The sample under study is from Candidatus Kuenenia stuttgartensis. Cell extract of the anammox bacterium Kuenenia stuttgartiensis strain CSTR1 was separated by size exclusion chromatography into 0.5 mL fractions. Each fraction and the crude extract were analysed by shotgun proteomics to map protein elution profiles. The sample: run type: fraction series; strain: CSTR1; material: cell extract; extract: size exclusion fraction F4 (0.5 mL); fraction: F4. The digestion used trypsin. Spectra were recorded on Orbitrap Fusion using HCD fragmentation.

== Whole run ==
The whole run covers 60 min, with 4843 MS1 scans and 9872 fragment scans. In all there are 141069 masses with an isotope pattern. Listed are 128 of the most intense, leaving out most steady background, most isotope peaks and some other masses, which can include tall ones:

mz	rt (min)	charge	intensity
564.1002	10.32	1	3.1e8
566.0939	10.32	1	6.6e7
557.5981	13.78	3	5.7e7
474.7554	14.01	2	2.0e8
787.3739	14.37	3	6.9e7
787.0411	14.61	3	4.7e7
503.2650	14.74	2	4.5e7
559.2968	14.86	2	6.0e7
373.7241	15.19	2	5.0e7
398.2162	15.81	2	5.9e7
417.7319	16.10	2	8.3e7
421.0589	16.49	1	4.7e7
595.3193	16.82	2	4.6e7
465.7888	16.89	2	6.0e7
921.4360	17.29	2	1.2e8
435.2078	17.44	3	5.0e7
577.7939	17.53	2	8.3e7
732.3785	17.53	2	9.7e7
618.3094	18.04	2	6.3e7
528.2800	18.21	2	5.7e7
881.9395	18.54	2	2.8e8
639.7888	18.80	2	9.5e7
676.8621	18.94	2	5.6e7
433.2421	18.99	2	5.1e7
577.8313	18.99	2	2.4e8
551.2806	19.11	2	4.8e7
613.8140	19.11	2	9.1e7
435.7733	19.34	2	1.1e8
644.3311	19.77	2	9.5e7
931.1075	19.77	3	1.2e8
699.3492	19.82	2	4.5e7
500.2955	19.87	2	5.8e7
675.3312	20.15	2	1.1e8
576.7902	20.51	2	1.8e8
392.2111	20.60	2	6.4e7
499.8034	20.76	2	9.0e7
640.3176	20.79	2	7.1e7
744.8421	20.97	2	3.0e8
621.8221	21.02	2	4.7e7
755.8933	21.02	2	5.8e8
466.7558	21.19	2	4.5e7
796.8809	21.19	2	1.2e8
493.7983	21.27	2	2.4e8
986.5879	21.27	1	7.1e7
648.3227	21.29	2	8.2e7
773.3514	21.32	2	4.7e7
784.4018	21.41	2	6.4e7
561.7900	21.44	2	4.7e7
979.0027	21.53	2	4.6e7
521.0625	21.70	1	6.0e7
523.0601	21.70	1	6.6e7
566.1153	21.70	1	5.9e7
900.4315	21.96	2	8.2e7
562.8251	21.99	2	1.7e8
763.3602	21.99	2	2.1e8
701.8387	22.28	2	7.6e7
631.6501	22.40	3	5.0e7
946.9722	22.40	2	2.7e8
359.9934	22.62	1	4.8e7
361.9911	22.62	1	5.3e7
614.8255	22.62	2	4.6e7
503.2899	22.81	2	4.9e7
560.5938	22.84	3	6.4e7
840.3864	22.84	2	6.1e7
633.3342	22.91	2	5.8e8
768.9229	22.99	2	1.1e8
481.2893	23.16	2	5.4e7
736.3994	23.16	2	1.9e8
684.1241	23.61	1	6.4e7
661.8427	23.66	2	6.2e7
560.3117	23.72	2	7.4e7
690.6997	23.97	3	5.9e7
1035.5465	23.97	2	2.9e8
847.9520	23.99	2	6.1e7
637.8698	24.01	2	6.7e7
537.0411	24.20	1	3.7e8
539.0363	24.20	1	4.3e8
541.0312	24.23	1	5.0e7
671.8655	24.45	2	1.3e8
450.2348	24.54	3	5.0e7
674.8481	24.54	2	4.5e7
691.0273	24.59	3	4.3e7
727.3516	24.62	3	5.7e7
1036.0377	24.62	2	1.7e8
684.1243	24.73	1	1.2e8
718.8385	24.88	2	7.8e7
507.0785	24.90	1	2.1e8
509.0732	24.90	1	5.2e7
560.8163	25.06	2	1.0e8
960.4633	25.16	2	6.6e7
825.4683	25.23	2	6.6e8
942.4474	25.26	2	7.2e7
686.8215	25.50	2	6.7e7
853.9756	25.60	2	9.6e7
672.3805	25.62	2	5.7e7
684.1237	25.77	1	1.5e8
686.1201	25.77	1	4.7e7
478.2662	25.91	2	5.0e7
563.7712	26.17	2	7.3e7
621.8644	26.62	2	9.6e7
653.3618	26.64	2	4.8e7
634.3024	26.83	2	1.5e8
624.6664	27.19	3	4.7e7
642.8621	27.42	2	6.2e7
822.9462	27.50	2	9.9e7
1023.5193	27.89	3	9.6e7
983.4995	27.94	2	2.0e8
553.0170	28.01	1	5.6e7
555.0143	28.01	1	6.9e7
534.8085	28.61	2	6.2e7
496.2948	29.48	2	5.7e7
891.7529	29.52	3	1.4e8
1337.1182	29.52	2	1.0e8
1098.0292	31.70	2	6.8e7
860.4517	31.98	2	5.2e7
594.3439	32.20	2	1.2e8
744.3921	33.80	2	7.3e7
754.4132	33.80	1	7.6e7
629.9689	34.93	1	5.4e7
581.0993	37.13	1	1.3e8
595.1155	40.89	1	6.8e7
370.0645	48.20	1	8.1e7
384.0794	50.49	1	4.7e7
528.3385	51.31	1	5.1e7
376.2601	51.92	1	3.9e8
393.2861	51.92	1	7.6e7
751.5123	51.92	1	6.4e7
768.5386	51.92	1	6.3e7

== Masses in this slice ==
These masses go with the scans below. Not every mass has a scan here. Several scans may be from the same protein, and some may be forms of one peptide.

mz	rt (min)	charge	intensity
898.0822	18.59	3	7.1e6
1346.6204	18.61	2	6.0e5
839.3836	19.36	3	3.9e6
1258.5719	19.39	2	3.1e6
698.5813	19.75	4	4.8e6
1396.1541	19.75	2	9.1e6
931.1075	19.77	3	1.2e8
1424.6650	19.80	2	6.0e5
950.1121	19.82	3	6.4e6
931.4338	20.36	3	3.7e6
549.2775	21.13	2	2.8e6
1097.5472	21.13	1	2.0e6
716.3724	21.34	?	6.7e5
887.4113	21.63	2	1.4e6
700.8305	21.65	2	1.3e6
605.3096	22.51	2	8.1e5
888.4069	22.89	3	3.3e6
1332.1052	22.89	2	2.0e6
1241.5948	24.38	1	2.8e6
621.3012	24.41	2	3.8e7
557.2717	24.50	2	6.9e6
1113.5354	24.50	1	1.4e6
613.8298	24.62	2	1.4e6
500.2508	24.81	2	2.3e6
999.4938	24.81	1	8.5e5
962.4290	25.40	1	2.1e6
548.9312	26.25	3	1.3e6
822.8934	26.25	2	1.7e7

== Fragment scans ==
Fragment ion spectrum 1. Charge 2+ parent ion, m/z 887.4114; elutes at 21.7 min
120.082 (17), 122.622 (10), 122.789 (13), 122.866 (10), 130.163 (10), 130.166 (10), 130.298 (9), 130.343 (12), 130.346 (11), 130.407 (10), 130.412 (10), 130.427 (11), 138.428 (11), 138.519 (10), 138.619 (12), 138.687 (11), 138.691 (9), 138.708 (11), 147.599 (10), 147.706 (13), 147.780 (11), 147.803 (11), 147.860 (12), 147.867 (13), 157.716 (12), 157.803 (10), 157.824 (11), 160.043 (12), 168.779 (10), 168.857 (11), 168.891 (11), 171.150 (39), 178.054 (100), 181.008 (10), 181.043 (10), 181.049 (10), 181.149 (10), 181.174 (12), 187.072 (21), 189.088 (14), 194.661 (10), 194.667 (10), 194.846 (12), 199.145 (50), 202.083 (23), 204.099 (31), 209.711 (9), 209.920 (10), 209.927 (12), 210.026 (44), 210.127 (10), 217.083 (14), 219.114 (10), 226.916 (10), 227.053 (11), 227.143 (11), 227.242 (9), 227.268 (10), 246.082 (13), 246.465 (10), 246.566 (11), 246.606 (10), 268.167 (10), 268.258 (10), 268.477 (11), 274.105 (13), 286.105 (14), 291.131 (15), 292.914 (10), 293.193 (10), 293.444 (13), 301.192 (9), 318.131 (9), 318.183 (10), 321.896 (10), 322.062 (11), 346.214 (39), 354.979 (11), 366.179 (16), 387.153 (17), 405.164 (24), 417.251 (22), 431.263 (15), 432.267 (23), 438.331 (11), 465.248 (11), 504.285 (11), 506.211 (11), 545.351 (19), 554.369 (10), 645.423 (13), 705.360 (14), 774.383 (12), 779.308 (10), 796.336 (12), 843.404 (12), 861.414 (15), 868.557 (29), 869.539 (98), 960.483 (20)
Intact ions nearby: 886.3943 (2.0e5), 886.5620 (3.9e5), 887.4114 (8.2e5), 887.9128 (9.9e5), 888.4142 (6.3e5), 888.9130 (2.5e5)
Interpretation: VVFASNSSSVTSTDTSNA (high)
Fragment matches: 204.099 [y2]; 291.131 [y3]; 796.336 [y8]; 199.145 [b2]; 346.214 [b3]; 417.251 [b4]; 504.285 [b5]; 705.360 [b7]; 187.072 [y2-NH3]; 274.105 [y3-NH3]; 779.308 [y8-NH3]; 774.383 [b8-H2O]; 861.414 [b9-H2O]; 960.483 [b10-H2O]; 171.150 [a2]; 318.131 [int TDT]; 318.183 [int VFA]; 405.164 [int TSTD]; 120.082 [Imm-F]

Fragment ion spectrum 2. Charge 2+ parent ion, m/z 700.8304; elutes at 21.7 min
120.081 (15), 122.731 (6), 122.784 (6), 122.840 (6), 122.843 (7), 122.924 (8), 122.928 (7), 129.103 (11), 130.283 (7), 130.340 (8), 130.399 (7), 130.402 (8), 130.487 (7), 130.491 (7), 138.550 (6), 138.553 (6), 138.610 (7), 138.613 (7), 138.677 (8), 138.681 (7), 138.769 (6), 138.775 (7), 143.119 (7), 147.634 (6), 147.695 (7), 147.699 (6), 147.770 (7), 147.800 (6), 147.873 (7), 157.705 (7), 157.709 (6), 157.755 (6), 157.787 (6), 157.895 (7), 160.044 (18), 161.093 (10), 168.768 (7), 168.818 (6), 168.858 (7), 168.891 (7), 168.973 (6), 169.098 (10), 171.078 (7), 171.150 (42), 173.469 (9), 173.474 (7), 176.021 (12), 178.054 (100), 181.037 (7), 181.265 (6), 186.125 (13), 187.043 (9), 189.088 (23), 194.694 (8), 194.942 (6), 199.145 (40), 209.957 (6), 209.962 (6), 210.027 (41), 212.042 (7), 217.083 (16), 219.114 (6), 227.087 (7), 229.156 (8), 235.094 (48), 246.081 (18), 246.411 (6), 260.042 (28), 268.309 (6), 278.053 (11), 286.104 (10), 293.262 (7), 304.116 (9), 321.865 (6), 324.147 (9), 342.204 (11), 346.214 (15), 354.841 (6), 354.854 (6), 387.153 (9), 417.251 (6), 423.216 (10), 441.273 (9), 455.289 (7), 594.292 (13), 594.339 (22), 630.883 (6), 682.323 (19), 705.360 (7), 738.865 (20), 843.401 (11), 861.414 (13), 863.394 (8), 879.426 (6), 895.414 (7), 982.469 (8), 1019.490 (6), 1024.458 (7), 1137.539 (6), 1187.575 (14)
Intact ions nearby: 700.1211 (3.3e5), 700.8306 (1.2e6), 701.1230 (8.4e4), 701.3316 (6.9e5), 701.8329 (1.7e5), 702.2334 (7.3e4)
Relative to scan 1, this peptide measures about 373.16 Da lighter. The two peak together, so the shorter may have broken off the longer in the ion source. The peaks in common include that scan's b2, b3, b4 and b7.
Interpretation: VVFASNSSSVTSTD (high)
Fragment matches: 235.094 [y2]; 199.145 [b2]; 346.214 [b3]; 417.251 [b4]; 705.360 [b7]; 879.426 [b9]; 217.083 [y2-H2O]; 304.116 [y3-H2O]; 861.414 [b9-H2O]; 171.150 [a2]; 120.081 [Imm-F]

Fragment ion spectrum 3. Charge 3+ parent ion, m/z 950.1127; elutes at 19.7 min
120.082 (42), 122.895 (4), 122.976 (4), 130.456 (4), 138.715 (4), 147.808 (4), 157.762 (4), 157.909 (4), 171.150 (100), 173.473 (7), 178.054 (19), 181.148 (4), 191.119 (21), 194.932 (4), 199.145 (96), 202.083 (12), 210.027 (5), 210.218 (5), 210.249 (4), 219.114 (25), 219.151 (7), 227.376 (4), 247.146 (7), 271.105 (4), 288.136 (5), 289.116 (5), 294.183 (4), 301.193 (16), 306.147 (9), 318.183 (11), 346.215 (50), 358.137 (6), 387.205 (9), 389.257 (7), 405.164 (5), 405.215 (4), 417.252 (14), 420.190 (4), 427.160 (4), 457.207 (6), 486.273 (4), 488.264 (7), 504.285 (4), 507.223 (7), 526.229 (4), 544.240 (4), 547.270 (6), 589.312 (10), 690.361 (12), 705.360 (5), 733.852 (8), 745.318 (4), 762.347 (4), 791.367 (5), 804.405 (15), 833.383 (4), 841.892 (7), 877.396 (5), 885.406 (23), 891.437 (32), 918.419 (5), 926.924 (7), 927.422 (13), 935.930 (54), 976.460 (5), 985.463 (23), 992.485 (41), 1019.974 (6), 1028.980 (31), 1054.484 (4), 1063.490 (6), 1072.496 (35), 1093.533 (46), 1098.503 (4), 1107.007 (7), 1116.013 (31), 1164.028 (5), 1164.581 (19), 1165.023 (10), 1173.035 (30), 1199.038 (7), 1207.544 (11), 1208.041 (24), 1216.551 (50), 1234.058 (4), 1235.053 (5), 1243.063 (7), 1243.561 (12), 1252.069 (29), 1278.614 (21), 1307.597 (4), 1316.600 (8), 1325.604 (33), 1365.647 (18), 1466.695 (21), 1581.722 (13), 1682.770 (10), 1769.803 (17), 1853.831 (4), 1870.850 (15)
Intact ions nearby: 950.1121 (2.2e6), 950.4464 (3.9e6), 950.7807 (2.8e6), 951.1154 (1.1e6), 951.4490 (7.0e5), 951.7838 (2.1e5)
Compared with scan 1, this peptide measures about 1074.51 Da heavier. Shared peaks include that scan's b2, b3, b4, b5 and b7. Moved by the same mass: that scan's y2 to 1278.614 (y11 here), y3 to 1365.647 (y12 here), y8 to 1870.850 (y17 here).
Interpretation: VVFASNSSSVTSTDTSNATTSNTTH(+57.02)FK (high)
Fragment matches: 294.183 [y2]; 488.264 [y3]; 589.312 [y4]; 690.361 [y5]; 804.405 [y6]; 891.437 [y7]; 992.485 [y8]; 1093.533 [y9]; 547.270 [y9^2]; 1164.581 [y10]; 1278.614 [y11]; 1365.647 [y12]; 1466.695 [y13]; 733.852 [y13^2]; 1581.722 [y14]; 791.367 [y14^2]; 1682.770 [y15]; 841.892 [y15^2]; 1769.803 [y16]; 885.406 [y16^2]; 1870.850 [y17]; 935.930 [y17^2]; 985.463 [y18^2]; 1028.980 [y19^2]; 1072.496 [y20^2]; 1116.013 [y21^2]; 1173.035 [y22^2]; 1216.551 [y23^2]; 1252.069 [y24^2]; 1325.604 [y25^2]; 199.145 [b2]; 346.215 [b3]; 417.252 [b4]; 504.285 [b5]; 705.360 [b7]; 833.383 [y15-NH3^2]; 1853.831 [y17-NH3]; 926.924 [y17-H2O^2]; 927.422 [y17-NH3^2]; 976.460 [y18-H2O^2]; 1019.974 [y19-H2O^2]; 1063.490 [y20-H2O^2]; 1107.007 [y21-H2O^2]; 1164.028 [y22-H2O^2]; 1207.544 [y23-H2O^2]; 1208.041 [y23-NH3^2]; 1243.063 [y24-H2O^2]; 1243.561 [y24-NH3^2]; 1316.600 [y25-H2O^2]; 486.273 [b5-H2O]; 171.150 [a2]; 389.257 [a4]; 191.119 [int FA-CO]; 202.083 [int SN]; 219.114 [int FA]; 219.151 [int VF-CO]; 247.146 [int VF]; 271.105 [int SNS-H2O]; 288.136 [int FAS-H2O]; 289.116 [int SNS]; 306.147 [int FAS]; 318.183 [int VFA]; 405.164 [int TSTD]; 405.215 [int VFAS]; 420.190 [int FASN]; 120.082 [Imm-F]

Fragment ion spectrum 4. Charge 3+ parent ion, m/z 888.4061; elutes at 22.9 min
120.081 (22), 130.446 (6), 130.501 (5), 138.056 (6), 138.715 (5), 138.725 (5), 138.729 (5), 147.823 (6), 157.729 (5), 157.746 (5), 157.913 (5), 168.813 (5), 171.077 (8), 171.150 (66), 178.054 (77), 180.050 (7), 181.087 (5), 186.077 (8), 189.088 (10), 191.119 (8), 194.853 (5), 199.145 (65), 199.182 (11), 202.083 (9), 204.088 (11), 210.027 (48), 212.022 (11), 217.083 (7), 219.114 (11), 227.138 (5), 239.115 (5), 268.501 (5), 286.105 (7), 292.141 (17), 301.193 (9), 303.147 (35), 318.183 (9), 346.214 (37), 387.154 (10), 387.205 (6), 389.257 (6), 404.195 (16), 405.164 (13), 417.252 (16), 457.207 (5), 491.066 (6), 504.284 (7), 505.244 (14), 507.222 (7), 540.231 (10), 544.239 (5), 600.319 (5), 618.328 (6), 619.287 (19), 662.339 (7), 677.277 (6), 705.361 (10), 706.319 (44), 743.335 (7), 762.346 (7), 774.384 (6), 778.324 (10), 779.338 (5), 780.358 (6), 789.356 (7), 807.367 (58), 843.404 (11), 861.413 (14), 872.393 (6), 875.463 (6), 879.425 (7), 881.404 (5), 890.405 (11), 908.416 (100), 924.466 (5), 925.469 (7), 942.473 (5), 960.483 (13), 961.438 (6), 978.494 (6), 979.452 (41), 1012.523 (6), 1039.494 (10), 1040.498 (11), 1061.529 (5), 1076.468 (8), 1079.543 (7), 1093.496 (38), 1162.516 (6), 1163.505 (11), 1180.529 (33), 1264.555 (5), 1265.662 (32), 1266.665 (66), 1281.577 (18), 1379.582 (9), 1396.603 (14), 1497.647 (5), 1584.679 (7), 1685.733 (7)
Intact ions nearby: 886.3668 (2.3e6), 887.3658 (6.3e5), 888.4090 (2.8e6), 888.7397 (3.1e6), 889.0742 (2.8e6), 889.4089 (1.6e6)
Against scan 3, the neutral mass is about 185.12 Da lighter. The peaks in common include that scan's b2, b3, b4, b5 and b7. Moved by the same mass: scan 3's y3 to 303.147 (y2 here), y4 to 404.195 (y3 here), y5 to 505.244 (y4 here), y6 to 619.287 (y5 here), y7 to 706.319 (y6 here).
Interpretation: VVFASNSSSVTSTDTSNATTSNTTHF (very high)
Fragment matches: 303.147 [y2]; 404.195 [y3]; 505.244 [y4]; 619.287 [y5]; 706.319 [y6]; 807.367 [y7]; 908.416 [y8]; 979.452 [y9]; 1093.496 [y10]; 1180.529 [y11]; 1281.577 [y12]; 1396.603 [y13]; 1497.647 [y14]; 1584.679 [y15]; 1685.733 [y16]; 199.145 [b2]; 346.214 [b3]; 417.252 [b4]; 504.284 [b5]; 618.328 [b6]; 705.361 [b7]; 879.425 [b9]; 978.494 [b10]; 1079.543 [b11]; 789.356 [y7-H2O]; 890.405 [y8-H2O]; 961.438 [y9-H2O]; 1076.468 [y10-NH3]; 1162.516 [y11-H2O]; 1163.505 [y11-NH3]; 1264.555 [y12-NH3]; 1379.582 [y13-NH3]; 600.319 [b6-H2O]; 774.384 [b8-H2O]; 861.413 [b9-H2O]; 960.483 [b10-H2O]; 1061.529 [b11-H2O]; 171.150 [a2]; 389.257 [a4]; 171.077 [int TS-H2O]; 189.088 [int TS]; 191.119 [int FA-CO]; 202.083 [int SN]; 217.083 [int TD]; 219.114 [int FA]; 239.115 [int TH]; 318.183 [int VFA]; 405.164 [int TSTD]; 120.081 [Imm-F]

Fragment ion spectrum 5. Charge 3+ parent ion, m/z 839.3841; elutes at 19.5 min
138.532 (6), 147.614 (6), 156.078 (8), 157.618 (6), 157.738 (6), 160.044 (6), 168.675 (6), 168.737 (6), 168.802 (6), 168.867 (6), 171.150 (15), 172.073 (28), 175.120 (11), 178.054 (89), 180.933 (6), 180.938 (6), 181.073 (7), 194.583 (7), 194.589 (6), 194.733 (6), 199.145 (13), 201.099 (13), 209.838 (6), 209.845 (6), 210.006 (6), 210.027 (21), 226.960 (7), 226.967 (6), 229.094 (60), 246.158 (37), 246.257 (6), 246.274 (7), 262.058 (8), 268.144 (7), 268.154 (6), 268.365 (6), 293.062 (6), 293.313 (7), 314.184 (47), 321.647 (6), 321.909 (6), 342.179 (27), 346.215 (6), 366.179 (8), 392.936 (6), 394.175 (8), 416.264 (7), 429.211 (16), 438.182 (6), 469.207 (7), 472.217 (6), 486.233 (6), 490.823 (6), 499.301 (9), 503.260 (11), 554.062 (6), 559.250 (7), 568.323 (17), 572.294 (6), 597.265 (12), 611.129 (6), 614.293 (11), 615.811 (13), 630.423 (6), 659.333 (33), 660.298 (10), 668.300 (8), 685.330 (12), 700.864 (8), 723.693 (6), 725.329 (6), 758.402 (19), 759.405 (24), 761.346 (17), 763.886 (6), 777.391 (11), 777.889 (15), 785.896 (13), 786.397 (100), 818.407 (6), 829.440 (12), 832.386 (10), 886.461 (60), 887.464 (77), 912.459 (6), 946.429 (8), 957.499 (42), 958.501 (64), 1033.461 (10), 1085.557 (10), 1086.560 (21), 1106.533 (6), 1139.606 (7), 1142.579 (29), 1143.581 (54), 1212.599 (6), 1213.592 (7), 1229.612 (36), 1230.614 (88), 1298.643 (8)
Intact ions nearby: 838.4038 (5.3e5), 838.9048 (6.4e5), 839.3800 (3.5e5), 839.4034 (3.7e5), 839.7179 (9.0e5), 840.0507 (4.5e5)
Against scan 4, this peptide measures about 147.07 Da lighter. The peaks in common include that scan's b2 and b3. Moved by the same mass: that scan's y2 to 156.078 (y1 here), y5 to 472.217 (y4 here), y6 to 559.250 (y5 here), y7 to 660.298 (y6 here), y8 to 761.346 (y7 here).
Interpretation: VVFASNSSSVTSTDTSNATTSNTTH (high)
Fragment matches: 156.078 [y1]; 472.217 [y4]; 559.250 [y5]; 660.298 [y6]; 761.346 [y7]; 832.386 [y8]; 946.429 [y9]; 1033.461 [y10]; 199.145 [b2]; 346.215 [b3]; 321.647 [y6-H2O^2]; 171.150 [a2]

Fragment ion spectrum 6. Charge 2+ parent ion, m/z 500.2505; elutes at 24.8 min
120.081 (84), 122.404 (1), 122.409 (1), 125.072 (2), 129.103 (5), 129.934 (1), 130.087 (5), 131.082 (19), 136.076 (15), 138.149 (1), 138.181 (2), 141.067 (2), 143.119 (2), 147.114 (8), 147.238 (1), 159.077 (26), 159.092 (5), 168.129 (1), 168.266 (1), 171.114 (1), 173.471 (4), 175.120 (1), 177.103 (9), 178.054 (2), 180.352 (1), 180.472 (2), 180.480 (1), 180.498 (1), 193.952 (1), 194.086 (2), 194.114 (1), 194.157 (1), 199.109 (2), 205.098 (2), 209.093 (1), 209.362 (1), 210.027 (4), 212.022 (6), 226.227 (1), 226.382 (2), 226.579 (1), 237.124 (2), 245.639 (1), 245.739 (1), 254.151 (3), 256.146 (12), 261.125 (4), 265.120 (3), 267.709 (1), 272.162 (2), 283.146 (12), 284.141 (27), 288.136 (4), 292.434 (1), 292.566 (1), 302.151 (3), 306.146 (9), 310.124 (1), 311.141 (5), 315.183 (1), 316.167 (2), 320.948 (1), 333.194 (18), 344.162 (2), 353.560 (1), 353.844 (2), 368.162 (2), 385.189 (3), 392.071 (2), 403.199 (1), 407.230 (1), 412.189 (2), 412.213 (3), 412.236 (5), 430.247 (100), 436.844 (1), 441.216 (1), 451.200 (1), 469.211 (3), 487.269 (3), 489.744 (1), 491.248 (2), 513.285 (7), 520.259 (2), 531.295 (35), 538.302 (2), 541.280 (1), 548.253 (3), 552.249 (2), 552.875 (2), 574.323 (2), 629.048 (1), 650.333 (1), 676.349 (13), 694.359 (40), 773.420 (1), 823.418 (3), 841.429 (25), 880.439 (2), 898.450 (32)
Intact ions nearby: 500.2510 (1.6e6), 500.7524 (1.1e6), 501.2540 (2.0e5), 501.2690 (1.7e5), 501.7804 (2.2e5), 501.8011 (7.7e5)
Interpretation: TGFYTPWK (very high)
Fragment matches: 147.114 [y1]; 333.194 [y2]; 430.247 [y3]; 531.295 [y4]; 694.359 [y5]; 841.429 [y6]; 898.450 [y7]; 159.077 [b2]; 306.146 [b3]; 469.211 [b4]; 129.103 [y1-H2O]; 130.087 [y1-NH3]; 315.183 [y2-H2O]; 316.167 [y2-NH3]; 412.236 [y3-H2O]; 513.285 [y4-H2O]; 676.349 [y5-H2O]; 823.418 [y6-H2O]; 412.213 [y6-H2O^2]; 880.439 [y7-H2O]; 441.216 [y7-NH3^2]; 141.067 [b2-H2O]; 288.136 [b3-H2O]; 451.200 [b4-H2O]; 552.249 [b5-H2O]; 131.082 [a2]; 491.248 [precursor-H2O^2]; 171.114 [int TP-CO]; 177.103 [int GF-CO]; 199.109 [int TP]; 205.098 [int GF]; 237.124 [int YT-CO]; 256.146 [int PW-CO]; 265.120 [int YT]; 283.146 [int FY-CO]; 284.141 [int PW]; 311.141 [int FY]; 368.162 [int GFY]; 385.189 [int TPW]; 412.189 [int FYT]; 548.253 [int YTPW]; 120.081 [Imm-F]; 136.076 [Imm-Y]; 159.092 [Imm-W]

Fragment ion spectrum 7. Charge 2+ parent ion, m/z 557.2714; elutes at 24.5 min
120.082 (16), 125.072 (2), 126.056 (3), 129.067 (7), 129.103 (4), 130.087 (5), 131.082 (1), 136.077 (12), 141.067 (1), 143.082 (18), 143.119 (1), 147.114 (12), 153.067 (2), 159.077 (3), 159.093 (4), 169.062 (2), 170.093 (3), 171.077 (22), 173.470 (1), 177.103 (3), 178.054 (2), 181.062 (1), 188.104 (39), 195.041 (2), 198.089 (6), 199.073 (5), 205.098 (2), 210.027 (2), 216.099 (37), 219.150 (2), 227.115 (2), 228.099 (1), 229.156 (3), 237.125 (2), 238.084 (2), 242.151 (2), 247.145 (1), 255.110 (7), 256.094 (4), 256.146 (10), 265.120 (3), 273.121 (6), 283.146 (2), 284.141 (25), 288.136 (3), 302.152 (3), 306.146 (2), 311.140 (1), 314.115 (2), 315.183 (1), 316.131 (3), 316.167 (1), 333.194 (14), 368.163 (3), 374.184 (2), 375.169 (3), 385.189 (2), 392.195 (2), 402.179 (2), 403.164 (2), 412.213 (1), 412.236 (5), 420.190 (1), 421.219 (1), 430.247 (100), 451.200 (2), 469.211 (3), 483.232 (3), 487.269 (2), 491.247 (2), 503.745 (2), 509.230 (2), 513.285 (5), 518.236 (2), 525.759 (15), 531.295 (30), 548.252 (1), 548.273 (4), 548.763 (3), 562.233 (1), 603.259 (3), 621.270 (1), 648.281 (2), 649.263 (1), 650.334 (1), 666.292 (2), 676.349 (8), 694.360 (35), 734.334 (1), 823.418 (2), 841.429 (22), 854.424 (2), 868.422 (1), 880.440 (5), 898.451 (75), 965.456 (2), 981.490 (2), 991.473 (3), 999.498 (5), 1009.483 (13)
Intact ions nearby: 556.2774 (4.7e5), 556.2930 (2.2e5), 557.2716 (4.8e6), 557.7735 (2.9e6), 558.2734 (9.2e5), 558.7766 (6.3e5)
Relative to scan 6, this peptide measures about 114.04 Da heavier. The peaks in common include scan 6's y1, y2, y3, y4, y5, y6 and y7. Shifted by that mass: that scan's b2 to 273.121 (b3 here), b3 to 420.190 (b4 here).
Interpretation: NTGFYTPWK (very high)
Fragment matches: 147.114 [y1]; 333.194 [y2]; 430.247 [y3]; 531.295 [y4]; 694.360 [y5]; 841.429 [y6]; 421.219 [y6^2]; 898.451 [y7]; 999.498 [y8]; 216.099 [b2]; 273.121 [b3]; 420.190 [b4]; 129.103 [y1-H2O]; 130.087 [y1-NH3]; 315.183 [y2-H2O]; 316.167 [y2-NH3]; 412.236 [y3-H2O]; 513.285 [y4-H2O]; 676.349 [y5-H2O]; 823.418 [y6-H2O]; 412.213 [y6-H2O^2]; 880.440 [y7-H2O]; 981.490 [y8-H2O]; 491.247 [y8-H2O^2]; 198.089 [b2-H2O]; 199.073 [b2-NH3]; 255.110 [b3-H2O]; 256.094 [b3-NH3]; 402.179 [b4-H2O]; 403.164 [b4-NH3]; 666.292 [b6-H2O]; 188.104 [a2]; 392.195 [a4]; 548.273 [precursor-H2O^2]; 548.763 [precursor-NH3^2]; 131.082 [int TG-CO]; 141.067 [int TG-H2O]; 159.077 [int TG]; 177.103 [int GF-CO]; 205.098 [int GF]; 237.125 [int YT-CO]; 256.146 [int PW-CO]; 265.120 [int YT]; 283.146 [int FY-CO]; 284.141 [int PW]; 288.136 [int TGF-H2O]; 306.146 [int TGF]; 311.140 [int FY]; 368.163 [int GFY]; 385.189 [int TPW]; 469.211 [int TGFY]; 548.252 [int YTPW]; 120.082 [Imm-F]; 136.077 [Imm-Y]; 159.093 [Imm-W]

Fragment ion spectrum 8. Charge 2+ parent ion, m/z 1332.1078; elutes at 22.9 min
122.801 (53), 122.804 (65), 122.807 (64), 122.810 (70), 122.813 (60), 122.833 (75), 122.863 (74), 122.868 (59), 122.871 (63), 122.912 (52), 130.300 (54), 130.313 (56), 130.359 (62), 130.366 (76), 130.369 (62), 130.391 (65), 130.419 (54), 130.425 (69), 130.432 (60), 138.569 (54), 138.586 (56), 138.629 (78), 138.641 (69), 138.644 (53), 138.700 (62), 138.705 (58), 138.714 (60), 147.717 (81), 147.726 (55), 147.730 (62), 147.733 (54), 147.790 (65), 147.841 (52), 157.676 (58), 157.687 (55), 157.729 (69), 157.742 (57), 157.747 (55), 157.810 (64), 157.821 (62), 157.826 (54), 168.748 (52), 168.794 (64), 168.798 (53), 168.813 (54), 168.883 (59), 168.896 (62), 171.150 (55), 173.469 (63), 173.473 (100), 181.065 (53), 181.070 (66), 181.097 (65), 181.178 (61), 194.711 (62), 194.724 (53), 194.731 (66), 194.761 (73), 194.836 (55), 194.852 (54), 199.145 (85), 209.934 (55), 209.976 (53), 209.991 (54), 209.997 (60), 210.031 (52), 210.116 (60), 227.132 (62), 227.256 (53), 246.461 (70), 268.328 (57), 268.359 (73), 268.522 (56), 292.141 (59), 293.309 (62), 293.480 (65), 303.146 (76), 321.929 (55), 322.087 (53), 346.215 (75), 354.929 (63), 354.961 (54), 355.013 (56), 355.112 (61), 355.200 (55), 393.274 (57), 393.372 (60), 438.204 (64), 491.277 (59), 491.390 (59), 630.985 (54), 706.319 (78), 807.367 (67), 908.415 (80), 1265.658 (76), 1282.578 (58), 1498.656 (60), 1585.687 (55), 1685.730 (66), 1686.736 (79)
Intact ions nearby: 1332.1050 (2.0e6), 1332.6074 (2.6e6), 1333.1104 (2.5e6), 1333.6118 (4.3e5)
The same neutral mass as scan 4, in a different charge state and at about the same time. The peaks in common include scan 4's b2, b3, y2, y6, y7, y8 and y16.
Interpretation: VVFASNSSSVTSTDTSNATTSNTTHF (high)
Fragment matches: 303.146 [y2]; 706.319 [y6]; 807.367 [y7]; 908.415 [y8]; 1685.730 [y16]; 1282.578 [y25^2]; 199.145 [b2]; 346.215 [b3]; 171.150 [a2]; 1686.736 [y16 iso1]

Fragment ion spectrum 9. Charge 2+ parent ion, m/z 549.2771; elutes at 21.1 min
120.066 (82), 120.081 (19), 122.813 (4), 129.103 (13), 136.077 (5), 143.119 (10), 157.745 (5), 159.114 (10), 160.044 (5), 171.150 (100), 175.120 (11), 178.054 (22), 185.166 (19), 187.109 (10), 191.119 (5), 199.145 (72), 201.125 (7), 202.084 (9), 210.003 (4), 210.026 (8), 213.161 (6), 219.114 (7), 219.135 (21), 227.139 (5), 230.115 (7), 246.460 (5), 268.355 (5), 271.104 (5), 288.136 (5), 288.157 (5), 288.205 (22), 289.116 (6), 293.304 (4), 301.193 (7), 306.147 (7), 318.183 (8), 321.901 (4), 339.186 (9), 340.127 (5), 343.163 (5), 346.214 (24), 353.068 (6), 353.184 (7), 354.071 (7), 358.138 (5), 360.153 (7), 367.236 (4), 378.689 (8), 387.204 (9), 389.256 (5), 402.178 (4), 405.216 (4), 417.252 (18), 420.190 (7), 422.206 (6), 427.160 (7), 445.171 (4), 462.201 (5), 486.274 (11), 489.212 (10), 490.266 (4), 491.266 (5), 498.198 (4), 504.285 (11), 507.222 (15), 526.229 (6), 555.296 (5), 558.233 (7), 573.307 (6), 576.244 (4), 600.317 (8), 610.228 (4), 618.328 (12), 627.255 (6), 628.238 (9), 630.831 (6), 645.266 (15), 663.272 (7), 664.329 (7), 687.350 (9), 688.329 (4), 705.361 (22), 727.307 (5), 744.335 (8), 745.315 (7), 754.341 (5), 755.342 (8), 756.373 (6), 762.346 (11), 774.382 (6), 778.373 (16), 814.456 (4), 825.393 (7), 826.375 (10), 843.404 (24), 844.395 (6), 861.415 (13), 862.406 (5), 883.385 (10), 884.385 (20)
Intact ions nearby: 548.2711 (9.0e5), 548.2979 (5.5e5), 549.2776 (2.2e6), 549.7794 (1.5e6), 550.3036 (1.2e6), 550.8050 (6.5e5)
Relative to scan 2, this peptide measures about 303.11 Da lighter. Recurring here: that scan's b2, b3, b4 and b7.
Interpretation: VVFASNSSSVT (very high)
Fragment matches: 120.066 [y1]; 219.135 [y2]; 199.145 [b2]; 346.214 [b3]; 417.252 [b4]; 504.285 [b5]; 618.328 [b6]; 705.361 [b7]; 201.125 [y2-H2O]; 288.157 [y3-H2O]; 486.274 [b5-H2O]; 600.317 [b6-H2O]; 687.350 [b7-H2O]; 688.329 [b7-NH3]; 774.382 [b8-H2O]; 861.415 [b9-H2O]; 862.406 [b9-NH3]; 171.150 [a2]; 389.256 [a4]; 159.114 [int SV-CO]; 187.109 [int SV]; 191.119 [int FA-CO]; 202.084 [int SN]; 219.114 [int FA]; 271.104 [int SNS-H2O]; 288.136 [int FAS-H2O]; 289.116 [int SNS]; 306.147 [int FAS]; 318.183 [int VFA]; 360.153 [int ASNS]; 405.216 [int VFAS]; 420.190 [int FASN]; 120.081 [Imm-F]

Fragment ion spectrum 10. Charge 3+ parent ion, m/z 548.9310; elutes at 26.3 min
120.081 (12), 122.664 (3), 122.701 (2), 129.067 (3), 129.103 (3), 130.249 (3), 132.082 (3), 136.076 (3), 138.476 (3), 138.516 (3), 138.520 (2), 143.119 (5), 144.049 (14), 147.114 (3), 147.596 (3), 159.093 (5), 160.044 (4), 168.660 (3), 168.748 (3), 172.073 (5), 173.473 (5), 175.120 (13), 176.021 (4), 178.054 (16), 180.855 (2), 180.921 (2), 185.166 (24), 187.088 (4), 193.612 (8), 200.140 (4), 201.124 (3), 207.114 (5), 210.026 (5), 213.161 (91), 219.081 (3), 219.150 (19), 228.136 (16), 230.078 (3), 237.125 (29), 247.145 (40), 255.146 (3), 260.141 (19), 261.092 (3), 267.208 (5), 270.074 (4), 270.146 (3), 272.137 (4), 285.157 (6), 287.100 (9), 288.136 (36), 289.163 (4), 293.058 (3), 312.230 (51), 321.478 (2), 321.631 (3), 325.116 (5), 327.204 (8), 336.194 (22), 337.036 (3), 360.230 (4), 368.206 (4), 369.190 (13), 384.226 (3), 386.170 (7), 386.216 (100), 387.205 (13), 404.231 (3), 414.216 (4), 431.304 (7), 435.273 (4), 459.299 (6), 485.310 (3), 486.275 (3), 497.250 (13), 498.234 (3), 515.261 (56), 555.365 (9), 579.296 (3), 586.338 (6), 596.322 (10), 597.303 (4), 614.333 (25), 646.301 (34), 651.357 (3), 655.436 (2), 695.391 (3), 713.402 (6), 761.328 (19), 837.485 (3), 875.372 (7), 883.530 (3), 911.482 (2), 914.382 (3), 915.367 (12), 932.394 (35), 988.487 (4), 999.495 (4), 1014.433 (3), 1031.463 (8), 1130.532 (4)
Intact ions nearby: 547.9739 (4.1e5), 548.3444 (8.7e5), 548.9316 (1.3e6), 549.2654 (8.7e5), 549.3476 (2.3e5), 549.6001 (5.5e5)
Interpretation: TWVQVVGNDMEPNR (very high)
Fragment matches: 175.120 [y1]; 289.163 [y2]; 386.216 [y3]; 193.612 [y3^2]; 646.301 [y5]; 761.328 [y6]; 875.372 [y7]; 932.394 [y8]; 1031.463 [y9]; 288.136 [b2]; 387.205 [b3]; 515.261 [b4]; 614.333 [b5]; 713.402 [b6]; 999.495 [b9]; 1130.532 [b10]; 272.137 [y2-NH3]; 368.206 [y3-H2O]; 914.382 [y8-H2O]; 915.367 [y8-NH3]; 1014.433 [y9-NH3]; 369.190 [b3-H2O]; 497.250 [b4-H2O]; 498.234 [b4-NH3]; 596.322 [b5-H2O]; 597.303 [b5-NH3]; 695.391 [b6-H2O]; 260.141 [a2]; 586.338 [a5]; 172.073 [int GN]; 200.140 [int VQ-CO]; 228.136 [int VQ]; 230.078 [int ND]; 261.092 [int ME]; 287.100 [int GND]; 327.204 [int VQV]; 384.226 [int QVVG]; 386.170 [int VGND]; 414.216 [int WVQ]; 159.093 [Imm-W]

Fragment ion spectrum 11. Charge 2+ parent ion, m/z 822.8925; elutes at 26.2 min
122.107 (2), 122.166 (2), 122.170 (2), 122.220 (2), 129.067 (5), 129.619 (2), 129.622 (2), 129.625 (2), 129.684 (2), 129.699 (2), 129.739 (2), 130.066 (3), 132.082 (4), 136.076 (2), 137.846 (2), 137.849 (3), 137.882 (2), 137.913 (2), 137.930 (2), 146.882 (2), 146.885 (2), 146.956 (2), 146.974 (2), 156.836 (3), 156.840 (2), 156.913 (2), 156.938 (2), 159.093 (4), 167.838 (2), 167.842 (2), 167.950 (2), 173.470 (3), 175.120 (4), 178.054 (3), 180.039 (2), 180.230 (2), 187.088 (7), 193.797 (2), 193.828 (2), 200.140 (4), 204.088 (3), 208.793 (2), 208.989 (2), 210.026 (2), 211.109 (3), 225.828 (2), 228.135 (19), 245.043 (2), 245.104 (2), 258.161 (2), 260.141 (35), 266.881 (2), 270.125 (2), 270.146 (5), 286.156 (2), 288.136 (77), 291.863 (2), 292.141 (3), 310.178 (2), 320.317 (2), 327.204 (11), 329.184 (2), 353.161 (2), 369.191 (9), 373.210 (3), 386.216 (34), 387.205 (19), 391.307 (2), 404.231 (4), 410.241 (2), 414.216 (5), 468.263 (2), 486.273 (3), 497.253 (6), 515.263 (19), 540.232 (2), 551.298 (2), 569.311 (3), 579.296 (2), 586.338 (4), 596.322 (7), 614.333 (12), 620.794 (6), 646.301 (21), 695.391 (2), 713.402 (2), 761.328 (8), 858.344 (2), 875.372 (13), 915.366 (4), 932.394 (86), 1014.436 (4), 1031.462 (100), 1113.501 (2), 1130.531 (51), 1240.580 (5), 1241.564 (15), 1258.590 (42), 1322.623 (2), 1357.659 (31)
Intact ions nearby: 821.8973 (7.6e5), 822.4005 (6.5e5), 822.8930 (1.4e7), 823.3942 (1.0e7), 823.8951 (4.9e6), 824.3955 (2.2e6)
Same neutral mass as scan 10, in a different charge state and at about the same time. The peaks in common include scan 10's b10, y1, y3, y5, y6, y7, y8 and y9.
Interpretation: TWVQVVGNDMEPNR (very high)
Fragment matches: 175.120 [y1]; 386.216 [y3]; 646.301 [y5]; 761.328 [y6]; 875.372 [y7]; 932.394 [y8]; 1031.462 [y9]; 1258.590 [y11]; 1357.659 [y12]; 288.136 [b2]; 387.205 [b3]; 515.263 [b4]; 614.333 [b5]; 713.402 [b6]; 1130.531 [b10]; 858.344 [y7-NH3]; 915.366 [y8-NH3]; 1014.436 [y9-NH3]; 1240.580 [y11-H2O]; 620.794 [y11-H2O^2]; 270.125 [b2-H2O]; 369.191 [b3-H2O]; 497.253 [b4-H2O]; 596.322 [b5-H2O]; 695.391 [b6-H2O]; 1113.501 [b10-NH3]; 1241.564 [b11-H2O]; 260.141 [a2]; 586.338 [a5]; 200.140 [int VQ-CO]; 228.135 [int VQ]; 258.161 [int WV-CO]; 286.156 [int WV]; 327.204 [int VQV]; 414.216 [int WVQ]; 159.093 [Imm-W]

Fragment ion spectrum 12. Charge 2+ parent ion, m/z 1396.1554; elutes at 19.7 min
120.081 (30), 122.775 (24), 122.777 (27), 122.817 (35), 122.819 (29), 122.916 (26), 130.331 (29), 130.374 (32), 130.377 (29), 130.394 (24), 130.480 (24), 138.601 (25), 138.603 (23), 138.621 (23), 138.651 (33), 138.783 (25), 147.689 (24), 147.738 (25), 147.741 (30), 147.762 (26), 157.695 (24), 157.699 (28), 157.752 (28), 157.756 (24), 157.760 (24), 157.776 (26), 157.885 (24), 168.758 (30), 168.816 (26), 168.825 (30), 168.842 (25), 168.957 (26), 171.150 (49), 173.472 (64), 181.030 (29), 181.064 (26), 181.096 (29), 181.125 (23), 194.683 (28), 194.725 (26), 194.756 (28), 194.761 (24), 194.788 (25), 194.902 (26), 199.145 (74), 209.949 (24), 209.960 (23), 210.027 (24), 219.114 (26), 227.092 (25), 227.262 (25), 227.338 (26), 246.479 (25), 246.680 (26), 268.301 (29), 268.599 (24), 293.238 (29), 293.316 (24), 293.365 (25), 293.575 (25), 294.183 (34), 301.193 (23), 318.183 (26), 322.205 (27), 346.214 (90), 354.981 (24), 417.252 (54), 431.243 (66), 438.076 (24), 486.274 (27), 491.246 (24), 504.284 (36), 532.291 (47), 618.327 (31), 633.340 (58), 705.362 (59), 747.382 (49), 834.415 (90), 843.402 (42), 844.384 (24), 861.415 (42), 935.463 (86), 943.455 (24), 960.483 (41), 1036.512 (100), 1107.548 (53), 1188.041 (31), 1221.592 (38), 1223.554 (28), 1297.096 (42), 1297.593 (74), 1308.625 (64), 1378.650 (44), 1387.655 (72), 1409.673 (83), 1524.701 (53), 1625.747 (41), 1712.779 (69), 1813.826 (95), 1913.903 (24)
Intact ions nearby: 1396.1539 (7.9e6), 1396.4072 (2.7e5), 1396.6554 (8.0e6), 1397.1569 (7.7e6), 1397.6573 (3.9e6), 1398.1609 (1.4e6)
Against scan 3, the neutral mass is about 57.02 Da lighter. Shared peaks include scan 3's b2, b3, b4, b5, b7 and y2. Shifted by that mass: that scan's y3 to 431.243, y4 to 532.291, y5 to 633.340, y6 to 747.382, y7 to 834.415.
Interpretation: VVFASNSSSVTSTDTSNATTSNTTHFK (very high)
Fragment matches: 294.183 [y2]; 431.243 [y3]; 532.291 [y4]; 633.340 [y5]; 747.382 [y6]; 834.415 [y7]; 935.463 [y8]; 1036.512 [y9]; 1107.548 [y10]; 1221.592 [y11]; 1308.625 [y12]; 1409.673 [y13]; 1524.701 [y14]; 1625.747 [y15]; 1712.779 [y16]; 1813.826 [y17]; 1188.041 [y23^2]; 1223.554 [y24^2]; 1297.096 [y25^2]; 199.145 [b2]; 346.214 [b3]; 417.252 [b4]; 504.284 [b5]; 618.327 [b6]; 705.362 [b7]; 486.274 [b5-H2O]; 861.415 [b9-H2O]; 960.483 [b10-H2O]; 171.150 [a2]; 1387.655 [precursor-NH3^2]; 219.114 [int FA]; 318.183 [int VFA]; 120.081 [Imm-F]; 1297.593 [y25^2 iso1]

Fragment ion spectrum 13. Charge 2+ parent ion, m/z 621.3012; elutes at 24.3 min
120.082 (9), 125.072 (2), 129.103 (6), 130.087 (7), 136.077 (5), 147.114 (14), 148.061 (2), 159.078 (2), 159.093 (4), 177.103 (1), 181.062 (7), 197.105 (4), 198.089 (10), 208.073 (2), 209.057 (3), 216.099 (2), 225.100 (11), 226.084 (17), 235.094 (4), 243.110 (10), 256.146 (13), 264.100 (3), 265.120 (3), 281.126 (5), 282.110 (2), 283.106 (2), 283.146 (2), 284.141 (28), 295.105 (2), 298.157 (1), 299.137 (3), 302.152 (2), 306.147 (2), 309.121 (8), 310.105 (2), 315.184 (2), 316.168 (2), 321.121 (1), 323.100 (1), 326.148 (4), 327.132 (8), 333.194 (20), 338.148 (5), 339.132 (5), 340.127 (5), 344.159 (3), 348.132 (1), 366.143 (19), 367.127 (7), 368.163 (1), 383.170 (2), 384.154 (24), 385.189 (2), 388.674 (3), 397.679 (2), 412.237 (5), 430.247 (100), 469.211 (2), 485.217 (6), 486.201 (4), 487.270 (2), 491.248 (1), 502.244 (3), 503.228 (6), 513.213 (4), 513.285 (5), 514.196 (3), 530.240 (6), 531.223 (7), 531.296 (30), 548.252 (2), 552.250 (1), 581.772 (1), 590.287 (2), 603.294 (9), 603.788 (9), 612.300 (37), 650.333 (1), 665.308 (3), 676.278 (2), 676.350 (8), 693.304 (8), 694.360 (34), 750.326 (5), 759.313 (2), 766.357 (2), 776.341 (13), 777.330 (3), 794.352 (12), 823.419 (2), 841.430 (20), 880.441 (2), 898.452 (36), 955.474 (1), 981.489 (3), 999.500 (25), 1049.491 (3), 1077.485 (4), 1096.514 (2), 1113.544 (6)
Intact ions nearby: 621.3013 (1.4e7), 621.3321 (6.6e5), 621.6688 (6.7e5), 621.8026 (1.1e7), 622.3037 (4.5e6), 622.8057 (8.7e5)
Against scan 7, this peptide measures about 128.06 Da heavier. The peaks in common include scan 7's y1, y2, y3, y4, y5, y6, y7 and y8. Moved by the same mass: that scan's b2 to 344.159 (b3 here), b4 to 548.252 (b5 here).
Interpretation: QNTGFYTPWK (very high)
Fragment matches: 147.114 [y1]; 333.194 [y2]; 430.247 [y3]; 531.296 [y4]; 694.360 [y5]; 841.430 [y6]; 898.452 [y7]; 999.500 [y8]; 1113.544 [y9]; 243.110 [b2]; 344.159 [b3]; 548.252 [b5]; 129.103 [y1-H2O]; 130.087 [y1-NH3]; 315.184 [y2-H2O]; 412.237 [y3-H2O]; 513.285 [y4-H2O]; 676.350 [y5-H2O]; 823.419 [y6-H2O]; 880.441 [y7-H2O]; 981.489 [y8-H2O]; 491.248 [y8-H2O^2]; 1096.514 [y9-NH3]; 225.100 [b2-H2O]; 226.084 [b2-NH3]; 326.148 [b3-H2O]; 327.132 [b3-NH3]; 383.170 [b4-H2O]; 384.154 [b4-NH3]; 530.240 [b5-H2O]; 531.223 [b5-NH3]; 693.304 [b6-H2O]; 794.352 [b7-H2O]; 1077.485 [b9-H2O]; 316.168 [a3]; 612.300 [precursor-H2O^2]; 159.078 [int TG]; 198.089 [int NT-H2O]; 216.099 [int NT]; 256.146 [int PW-CO]; 265.120 [int YT]; 284.141 [int PW]; 306.147 [int TGF]; 368.163 [int GFY]; 385.189 [int TPW]; 469.211 [int TGFY]; 120.082 [Imm-F]; 136.077 [Imm-Y]; 159.093 [Imm-W]

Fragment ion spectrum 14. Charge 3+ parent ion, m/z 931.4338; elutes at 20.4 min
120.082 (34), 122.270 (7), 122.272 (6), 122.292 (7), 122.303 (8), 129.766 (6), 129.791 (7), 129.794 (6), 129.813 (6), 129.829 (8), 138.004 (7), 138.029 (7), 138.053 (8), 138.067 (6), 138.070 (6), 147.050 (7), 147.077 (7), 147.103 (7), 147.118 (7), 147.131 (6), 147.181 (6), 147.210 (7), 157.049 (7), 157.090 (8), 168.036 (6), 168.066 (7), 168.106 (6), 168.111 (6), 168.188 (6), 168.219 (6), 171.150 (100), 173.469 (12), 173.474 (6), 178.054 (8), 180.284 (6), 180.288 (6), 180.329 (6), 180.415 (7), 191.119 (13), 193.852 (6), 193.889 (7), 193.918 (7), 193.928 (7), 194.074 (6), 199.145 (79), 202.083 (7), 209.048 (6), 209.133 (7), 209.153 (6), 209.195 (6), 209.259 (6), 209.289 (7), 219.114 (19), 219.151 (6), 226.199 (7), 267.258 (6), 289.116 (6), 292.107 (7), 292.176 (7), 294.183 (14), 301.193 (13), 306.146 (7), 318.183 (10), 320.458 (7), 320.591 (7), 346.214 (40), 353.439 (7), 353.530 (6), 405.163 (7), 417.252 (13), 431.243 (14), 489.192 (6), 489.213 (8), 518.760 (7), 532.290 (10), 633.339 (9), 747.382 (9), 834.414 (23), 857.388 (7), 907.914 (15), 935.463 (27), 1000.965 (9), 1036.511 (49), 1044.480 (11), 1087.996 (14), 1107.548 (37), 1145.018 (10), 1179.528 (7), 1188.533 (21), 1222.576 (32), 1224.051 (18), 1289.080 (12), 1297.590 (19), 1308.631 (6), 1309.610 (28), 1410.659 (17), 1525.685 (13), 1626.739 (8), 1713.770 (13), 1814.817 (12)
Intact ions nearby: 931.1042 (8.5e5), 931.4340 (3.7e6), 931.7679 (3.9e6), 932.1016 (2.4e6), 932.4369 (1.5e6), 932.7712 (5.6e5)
Against scan 12, this peptide measures about 0.98 Da heavier. The peaks in common include scan 12's y3, y4, y5, y6, y7, y8, y9 and y10. Shifted by that mass: that scan's y11 to 1222.576, y12 to 1309.610, y13 to 1410.659, y14 to 1525.685, y15 to 1626.739.
Interpretation: VVFASNSSSVTSTDTSN(+0.98)ATTSNTTHFK (very high)
Fragment matches: 294.183 [y2]; 431.243 [y3]; 532.290 [y4]; 633.339 [y5]; 747.382 [y6]; 834.414 [y7]; 935.463 [y8]; 1036.511 [y9]; 518.760 [y9^2]; 1107.548 [y10]; 1222.576 [y11]; 1309.610 [y12]; 1410.659 [y13]; 1525.685 [y14]; 1626.739 [y15]; 1713.770 [y16]; 857.388 [y16^2]; 1814.817 [y17]; 907.914 [y17^2]; 1000.965 [y19^2]; 1044.480 [y20^2]; 1087.996 [y21^2]; 1145.018 [y22^2]; 1188.533 [y23^2]; 1224.051 [y24^2]; 1297.590 [y25^2]; 199.145 [b2]; 346.214 [b3]; 417.252 [b4]; 1179.528 [y23-H2O^2]; 1289.080 [y25-NH3^2]; 171.150 [a2]; 191.119 [int FA-CO]; 202.083 [int SN]; 219.114 [int FA]; 289.116 [int SNS]; 306.146 [int FAS]; 318.183 [int VFA]; 405.163 [int TSTD]; 120.082 [Imm-F]

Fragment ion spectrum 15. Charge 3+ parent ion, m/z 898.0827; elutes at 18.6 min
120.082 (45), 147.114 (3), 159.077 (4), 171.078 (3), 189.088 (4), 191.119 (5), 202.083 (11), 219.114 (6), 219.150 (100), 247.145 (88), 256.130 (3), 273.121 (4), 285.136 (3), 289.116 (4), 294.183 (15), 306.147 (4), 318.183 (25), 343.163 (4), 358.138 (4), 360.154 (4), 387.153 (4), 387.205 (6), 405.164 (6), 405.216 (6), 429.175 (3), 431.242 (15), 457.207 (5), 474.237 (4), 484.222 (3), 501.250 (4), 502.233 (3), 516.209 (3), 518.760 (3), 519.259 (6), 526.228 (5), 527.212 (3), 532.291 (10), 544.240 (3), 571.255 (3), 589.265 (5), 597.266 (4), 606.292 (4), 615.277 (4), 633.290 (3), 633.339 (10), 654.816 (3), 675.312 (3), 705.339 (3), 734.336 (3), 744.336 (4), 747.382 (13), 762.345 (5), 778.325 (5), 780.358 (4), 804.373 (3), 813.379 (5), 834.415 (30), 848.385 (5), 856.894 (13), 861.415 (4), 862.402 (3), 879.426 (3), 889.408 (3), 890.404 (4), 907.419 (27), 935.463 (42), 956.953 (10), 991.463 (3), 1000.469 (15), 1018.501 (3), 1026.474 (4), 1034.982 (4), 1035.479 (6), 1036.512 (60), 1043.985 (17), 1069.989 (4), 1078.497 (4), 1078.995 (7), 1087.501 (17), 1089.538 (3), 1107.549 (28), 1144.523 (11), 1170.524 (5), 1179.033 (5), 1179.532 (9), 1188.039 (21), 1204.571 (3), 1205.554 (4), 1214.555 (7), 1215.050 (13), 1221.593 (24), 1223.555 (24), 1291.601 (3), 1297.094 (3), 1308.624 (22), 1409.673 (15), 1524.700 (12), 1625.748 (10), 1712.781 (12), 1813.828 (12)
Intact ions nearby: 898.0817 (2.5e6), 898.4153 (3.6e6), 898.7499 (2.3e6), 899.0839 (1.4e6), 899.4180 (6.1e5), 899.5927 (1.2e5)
Against scan 12, the neutral mass is about 99.07 Da lighter. The peaks in common include that scan's y13, y14, y15, y16, y17, y23^2, y24^2 and y25^2. Moved by the same mass: that scan's b3 to 247.145 (b2 here), b4 to 318.183 (b3 here), b5 to 405.216 (b4 here), b6 to 519.259 (b5 here), b7 to 606.292 (b6 here).
Interpretation: VFASNSSSVTSTDTSNATTSNTTHFK (very high)
Fragment matches: 147.114 [y1]; 294.183 [y2]; 431.242 [y3]; 532.291 [y4]; 633.339 [y5]; 747.382 [y6]; 834.415 [y7]; 935.463 [y8]; 1036.512 [y9]; 518.760 [y9^2]; 1107.549 [y10]; 1221.593 [y11]; 1308.624 [y12]; 654.816 [y12^2]; 1409.673 [y13]; 705.339 [y13^2]; 1524.700 [y14]; 1625.748 [y15]; 813.379 [y15^2]; 1712.781 [y16]; 856.894 [y16^2]; 1813.828 [y17]; 907.419 [y17^2]; 956.953 [y18^2]; 1000.469 [y19^2]; 1043.985 [y20^2]; 1087.501 [y21^2]; 1144.523 [y22^2]; 1188.039 [y23^2]; 1223.555 [y24^2]; 1297.094 [y25^2]; 247.145 [b2]; 318.183 [b3]; 405.216 [b4]; 519.259 [b5]; 606.292 [b6]; 780.358 [b8]; 879.426 [b9]; 1018.501 [y9-H2O]; 1089.538 [y10-H2O]; 1204.571 [y11-NH3]; 1291.601 [y12-NH3]; 804.373 [y15-H2O^2]; 848.385 [y16-NH3^2]; 991.463 [y19-H2O^2]; 1034.982 [y20-H2O^2]; 1035.479 [y20-NH3^2]; 1078.497 [y21-H2O^2]; 1078.995 [y21-NH3^2]; 1179.033 [y23-H2O^2]; 1179.532 [y23-NH3^2]; 1214.555 [y24-H2O^2]; 1215.050 [y24-NH3^2]; 387.205 [b4-H2O]; 501.250 [b5-H2O]; 502.233 [b5-NH3]; 589.265 [b6-NH3]; 675.312 [b7-H2O]; 762.345 [b8-H2O]; 861.415 [b9-H2O]; 862.402 [b9-NH3]; 219.150 [a2]; 159.077 [int AS]; 171.078 [int TS-H2O]; 189.088 [int TS]; 191.119 [int FA-CO]; 202.083 [int SN]; 219.114 [int FA]; 273.121 [int ASN]; 285.136 [int HF]; 289.116 [int SNS]; 306.147 [int FAS]; 360.154 [int ASNS]; 405.164 [int TSTD]; 120.082 [Imm-F]

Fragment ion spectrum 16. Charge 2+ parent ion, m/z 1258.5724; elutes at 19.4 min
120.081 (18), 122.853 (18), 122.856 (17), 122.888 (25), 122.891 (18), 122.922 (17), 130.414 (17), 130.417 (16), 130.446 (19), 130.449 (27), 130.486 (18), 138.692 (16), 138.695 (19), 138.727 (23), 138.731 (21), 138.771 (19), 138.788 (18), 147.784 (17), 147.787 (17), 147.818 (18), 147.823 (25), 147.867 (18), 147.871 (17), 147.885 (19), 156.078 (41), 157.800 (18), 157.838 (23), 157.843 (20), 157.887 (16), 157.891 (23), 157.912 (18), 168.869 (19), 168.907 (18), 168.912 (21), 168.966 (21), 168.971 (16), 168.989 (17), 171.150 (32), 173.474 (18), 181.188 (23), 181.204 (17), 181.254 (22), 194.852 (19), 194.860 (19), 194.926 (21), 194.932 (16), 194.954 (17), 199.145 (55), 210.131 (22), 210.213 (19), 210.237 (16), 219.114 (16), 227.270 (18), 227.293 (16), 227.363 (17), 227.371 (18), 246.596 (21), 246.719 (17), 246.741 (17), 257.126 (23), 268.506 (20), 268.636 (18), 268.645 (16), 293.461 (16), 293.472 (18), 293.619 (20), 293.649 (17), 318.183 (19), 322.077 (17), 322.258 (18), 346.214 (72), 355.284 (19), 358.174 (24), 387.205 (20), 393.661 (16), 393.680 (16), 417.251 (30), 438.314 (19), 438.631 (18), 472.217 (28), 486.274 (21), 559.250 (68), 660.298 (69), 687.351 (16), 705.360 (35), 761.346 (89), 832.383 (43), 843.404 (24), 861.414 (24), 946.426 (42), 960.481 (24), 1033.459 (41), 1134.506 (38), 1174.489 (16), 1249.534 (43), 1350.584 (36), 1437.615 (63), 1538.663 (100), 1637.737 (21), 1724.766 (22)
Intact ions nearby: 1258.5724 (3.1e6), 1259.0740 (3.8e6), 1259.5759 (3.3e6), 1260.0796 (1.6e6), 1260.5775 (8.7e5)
The same neutral mass as scan 5, in a different charge state and at about the same time. Shared peaks include that scan's y1, y4, y5, y6, y7, y8, y9 and y10.
Interpretation: VVFASNSSSVTSTDTSNATTSNTTH (very high)
Fragment matches: 156.078 [y1]; 257.126 [y2]; 358.174 [y3]; 472.217 [y4]; 559.250 [y5]; 660.298 [y6]; 761.346 [y7]; 832.383 [y8]; 946.426 [y9]; 1033.459 [y10]; 1134.506 [y11]; 1249.534 [y12]; 1350.584 [y13]; 1437.615 [y14]; 1538.663 [y15]; 1637.737 [y16]; 1724.766 [y17]; 199.145 [b2]; 346.214 [b3]; 417.251 [b4]; 705.360 [b7]; 486.274 [b5-H2O]; 687.351 [b7-H2O]; 861.414 [b9-H2O]; 960.481 [b10-H2O]; 171.150 [a2]; 219.114 [int FA]; 318.183 [int VFA]; 120.081 [Imm-F]

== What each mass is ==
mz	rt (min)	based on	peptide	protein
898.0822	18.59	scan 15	VFASNSSSVTSTDTSNATTSNTTHFK	S-layer protein (A0A6G7GLF5)
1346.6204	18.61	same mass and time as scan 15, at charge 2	VFASNSSSVTSTDTSNATTSNTTHFK	S-layer protein (A0A6G7GLF5)
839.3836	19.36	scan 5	VVFASNSSSVTSTDTSNATTSNTTH	S-layer protein (A0A6G7GLF5)
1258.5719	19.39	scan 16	VVFASNSSSVTSTDTSNATTSNTTH	S-layer protein (A0A6G7GLF5)
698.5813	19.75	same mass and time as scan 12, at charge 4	VVFASNSSSVTSTDTSNATTSNTTHFK	S-layer protein (A0A6G7GLF5)
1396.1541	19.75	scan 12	VVFASNSSSVTSTDTSNATTSNTTHFK	S-layer protein (A0A6G7GLF5)
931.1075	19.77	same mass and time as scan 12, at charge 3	VVFASNSSSVTSTDTSNATTSNTTHFK	S-layer protein (A0A6G7GLF5)
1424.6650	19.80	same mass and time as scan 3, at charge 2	VVFASNSSSVTSTDTSNATTSNTTH(+57.02)FK	S-layer protein (A0A6G7GLF5)
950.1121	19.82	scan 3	VVFASNSSSVTSTDTSNATTSNTTH(+57.02)FK	S-layer protein (A0A6G7GLF5)
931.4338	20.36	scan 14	VVFASNSSSVTSTDTSN(+0.98)ATTSNTTHFK	S-layer protein (A0A6G7GLF5)
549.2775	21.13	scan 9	VVFASNSSSVT	S-layer protein (A0A6G7GLF5)
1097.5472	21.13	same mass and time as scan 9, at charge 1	VVFASNSSSVT	S-layer protein (A0A6G7GLF5)
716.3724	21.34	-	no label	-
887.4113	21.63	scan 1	VVFASNSSSVTSTDTSNA	S-layer protein (A0A6G7GLF5)
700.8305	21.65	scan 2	VVFASNSSSVTSTD	S-layer protein (A0A6G7GLF5)
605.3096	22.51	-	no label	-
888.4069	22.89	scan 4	VVFASNSSSVTSTDTSNATTSNTTHF	S-layer protein (A0A6G7GLF5)
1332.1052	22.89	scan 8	VVFASNSSSVTSTDTSNATTSNTTHF	S-layer protein (A0A6G7GLF5)
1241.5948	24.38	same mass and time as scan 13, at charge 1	QNTGFYTPWK	S-layer protein (A0A6G7GLF5)
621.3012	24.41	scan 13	QNTGFYTPWK	S-layer protein (A0A6G7GLF5)
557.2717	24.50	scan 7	NTGFYTPWK	S-layer protein (A0A6G7GLF5)
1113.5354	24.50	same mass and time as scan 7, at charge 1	NTGFYTPWK	S-layer protein (A0A6G7GLF5)
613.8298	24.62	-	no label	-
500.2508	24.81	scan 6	TGFYTPWK	S-layer protein (A0A6G7GLF5)
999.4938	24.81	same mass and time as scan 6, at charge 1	TGFYTPWK	S-layer protein (A0A6G7GLF5)
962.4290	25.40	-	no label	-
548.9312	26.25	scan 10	TWVQVVGNDMEPNR	S-layer protein (A0A6G7GLF5)
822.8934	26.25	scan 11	TWVQVVGNDMEPNR	S-layer protein (A0A6G7GLF5)

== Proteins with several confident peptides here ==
- Scans 1, 2, 3, 4, 5, 6, 7, 8, 9, 10, 11, 12, 13, 14, 15 and 16: 11 peptides of S-layer protein (KsCSTR_09970, A0A6G7GLF5, Kuenenia stuttgartiensis). These scans cover residues 776-799 and 932-958 of its 1563 residues.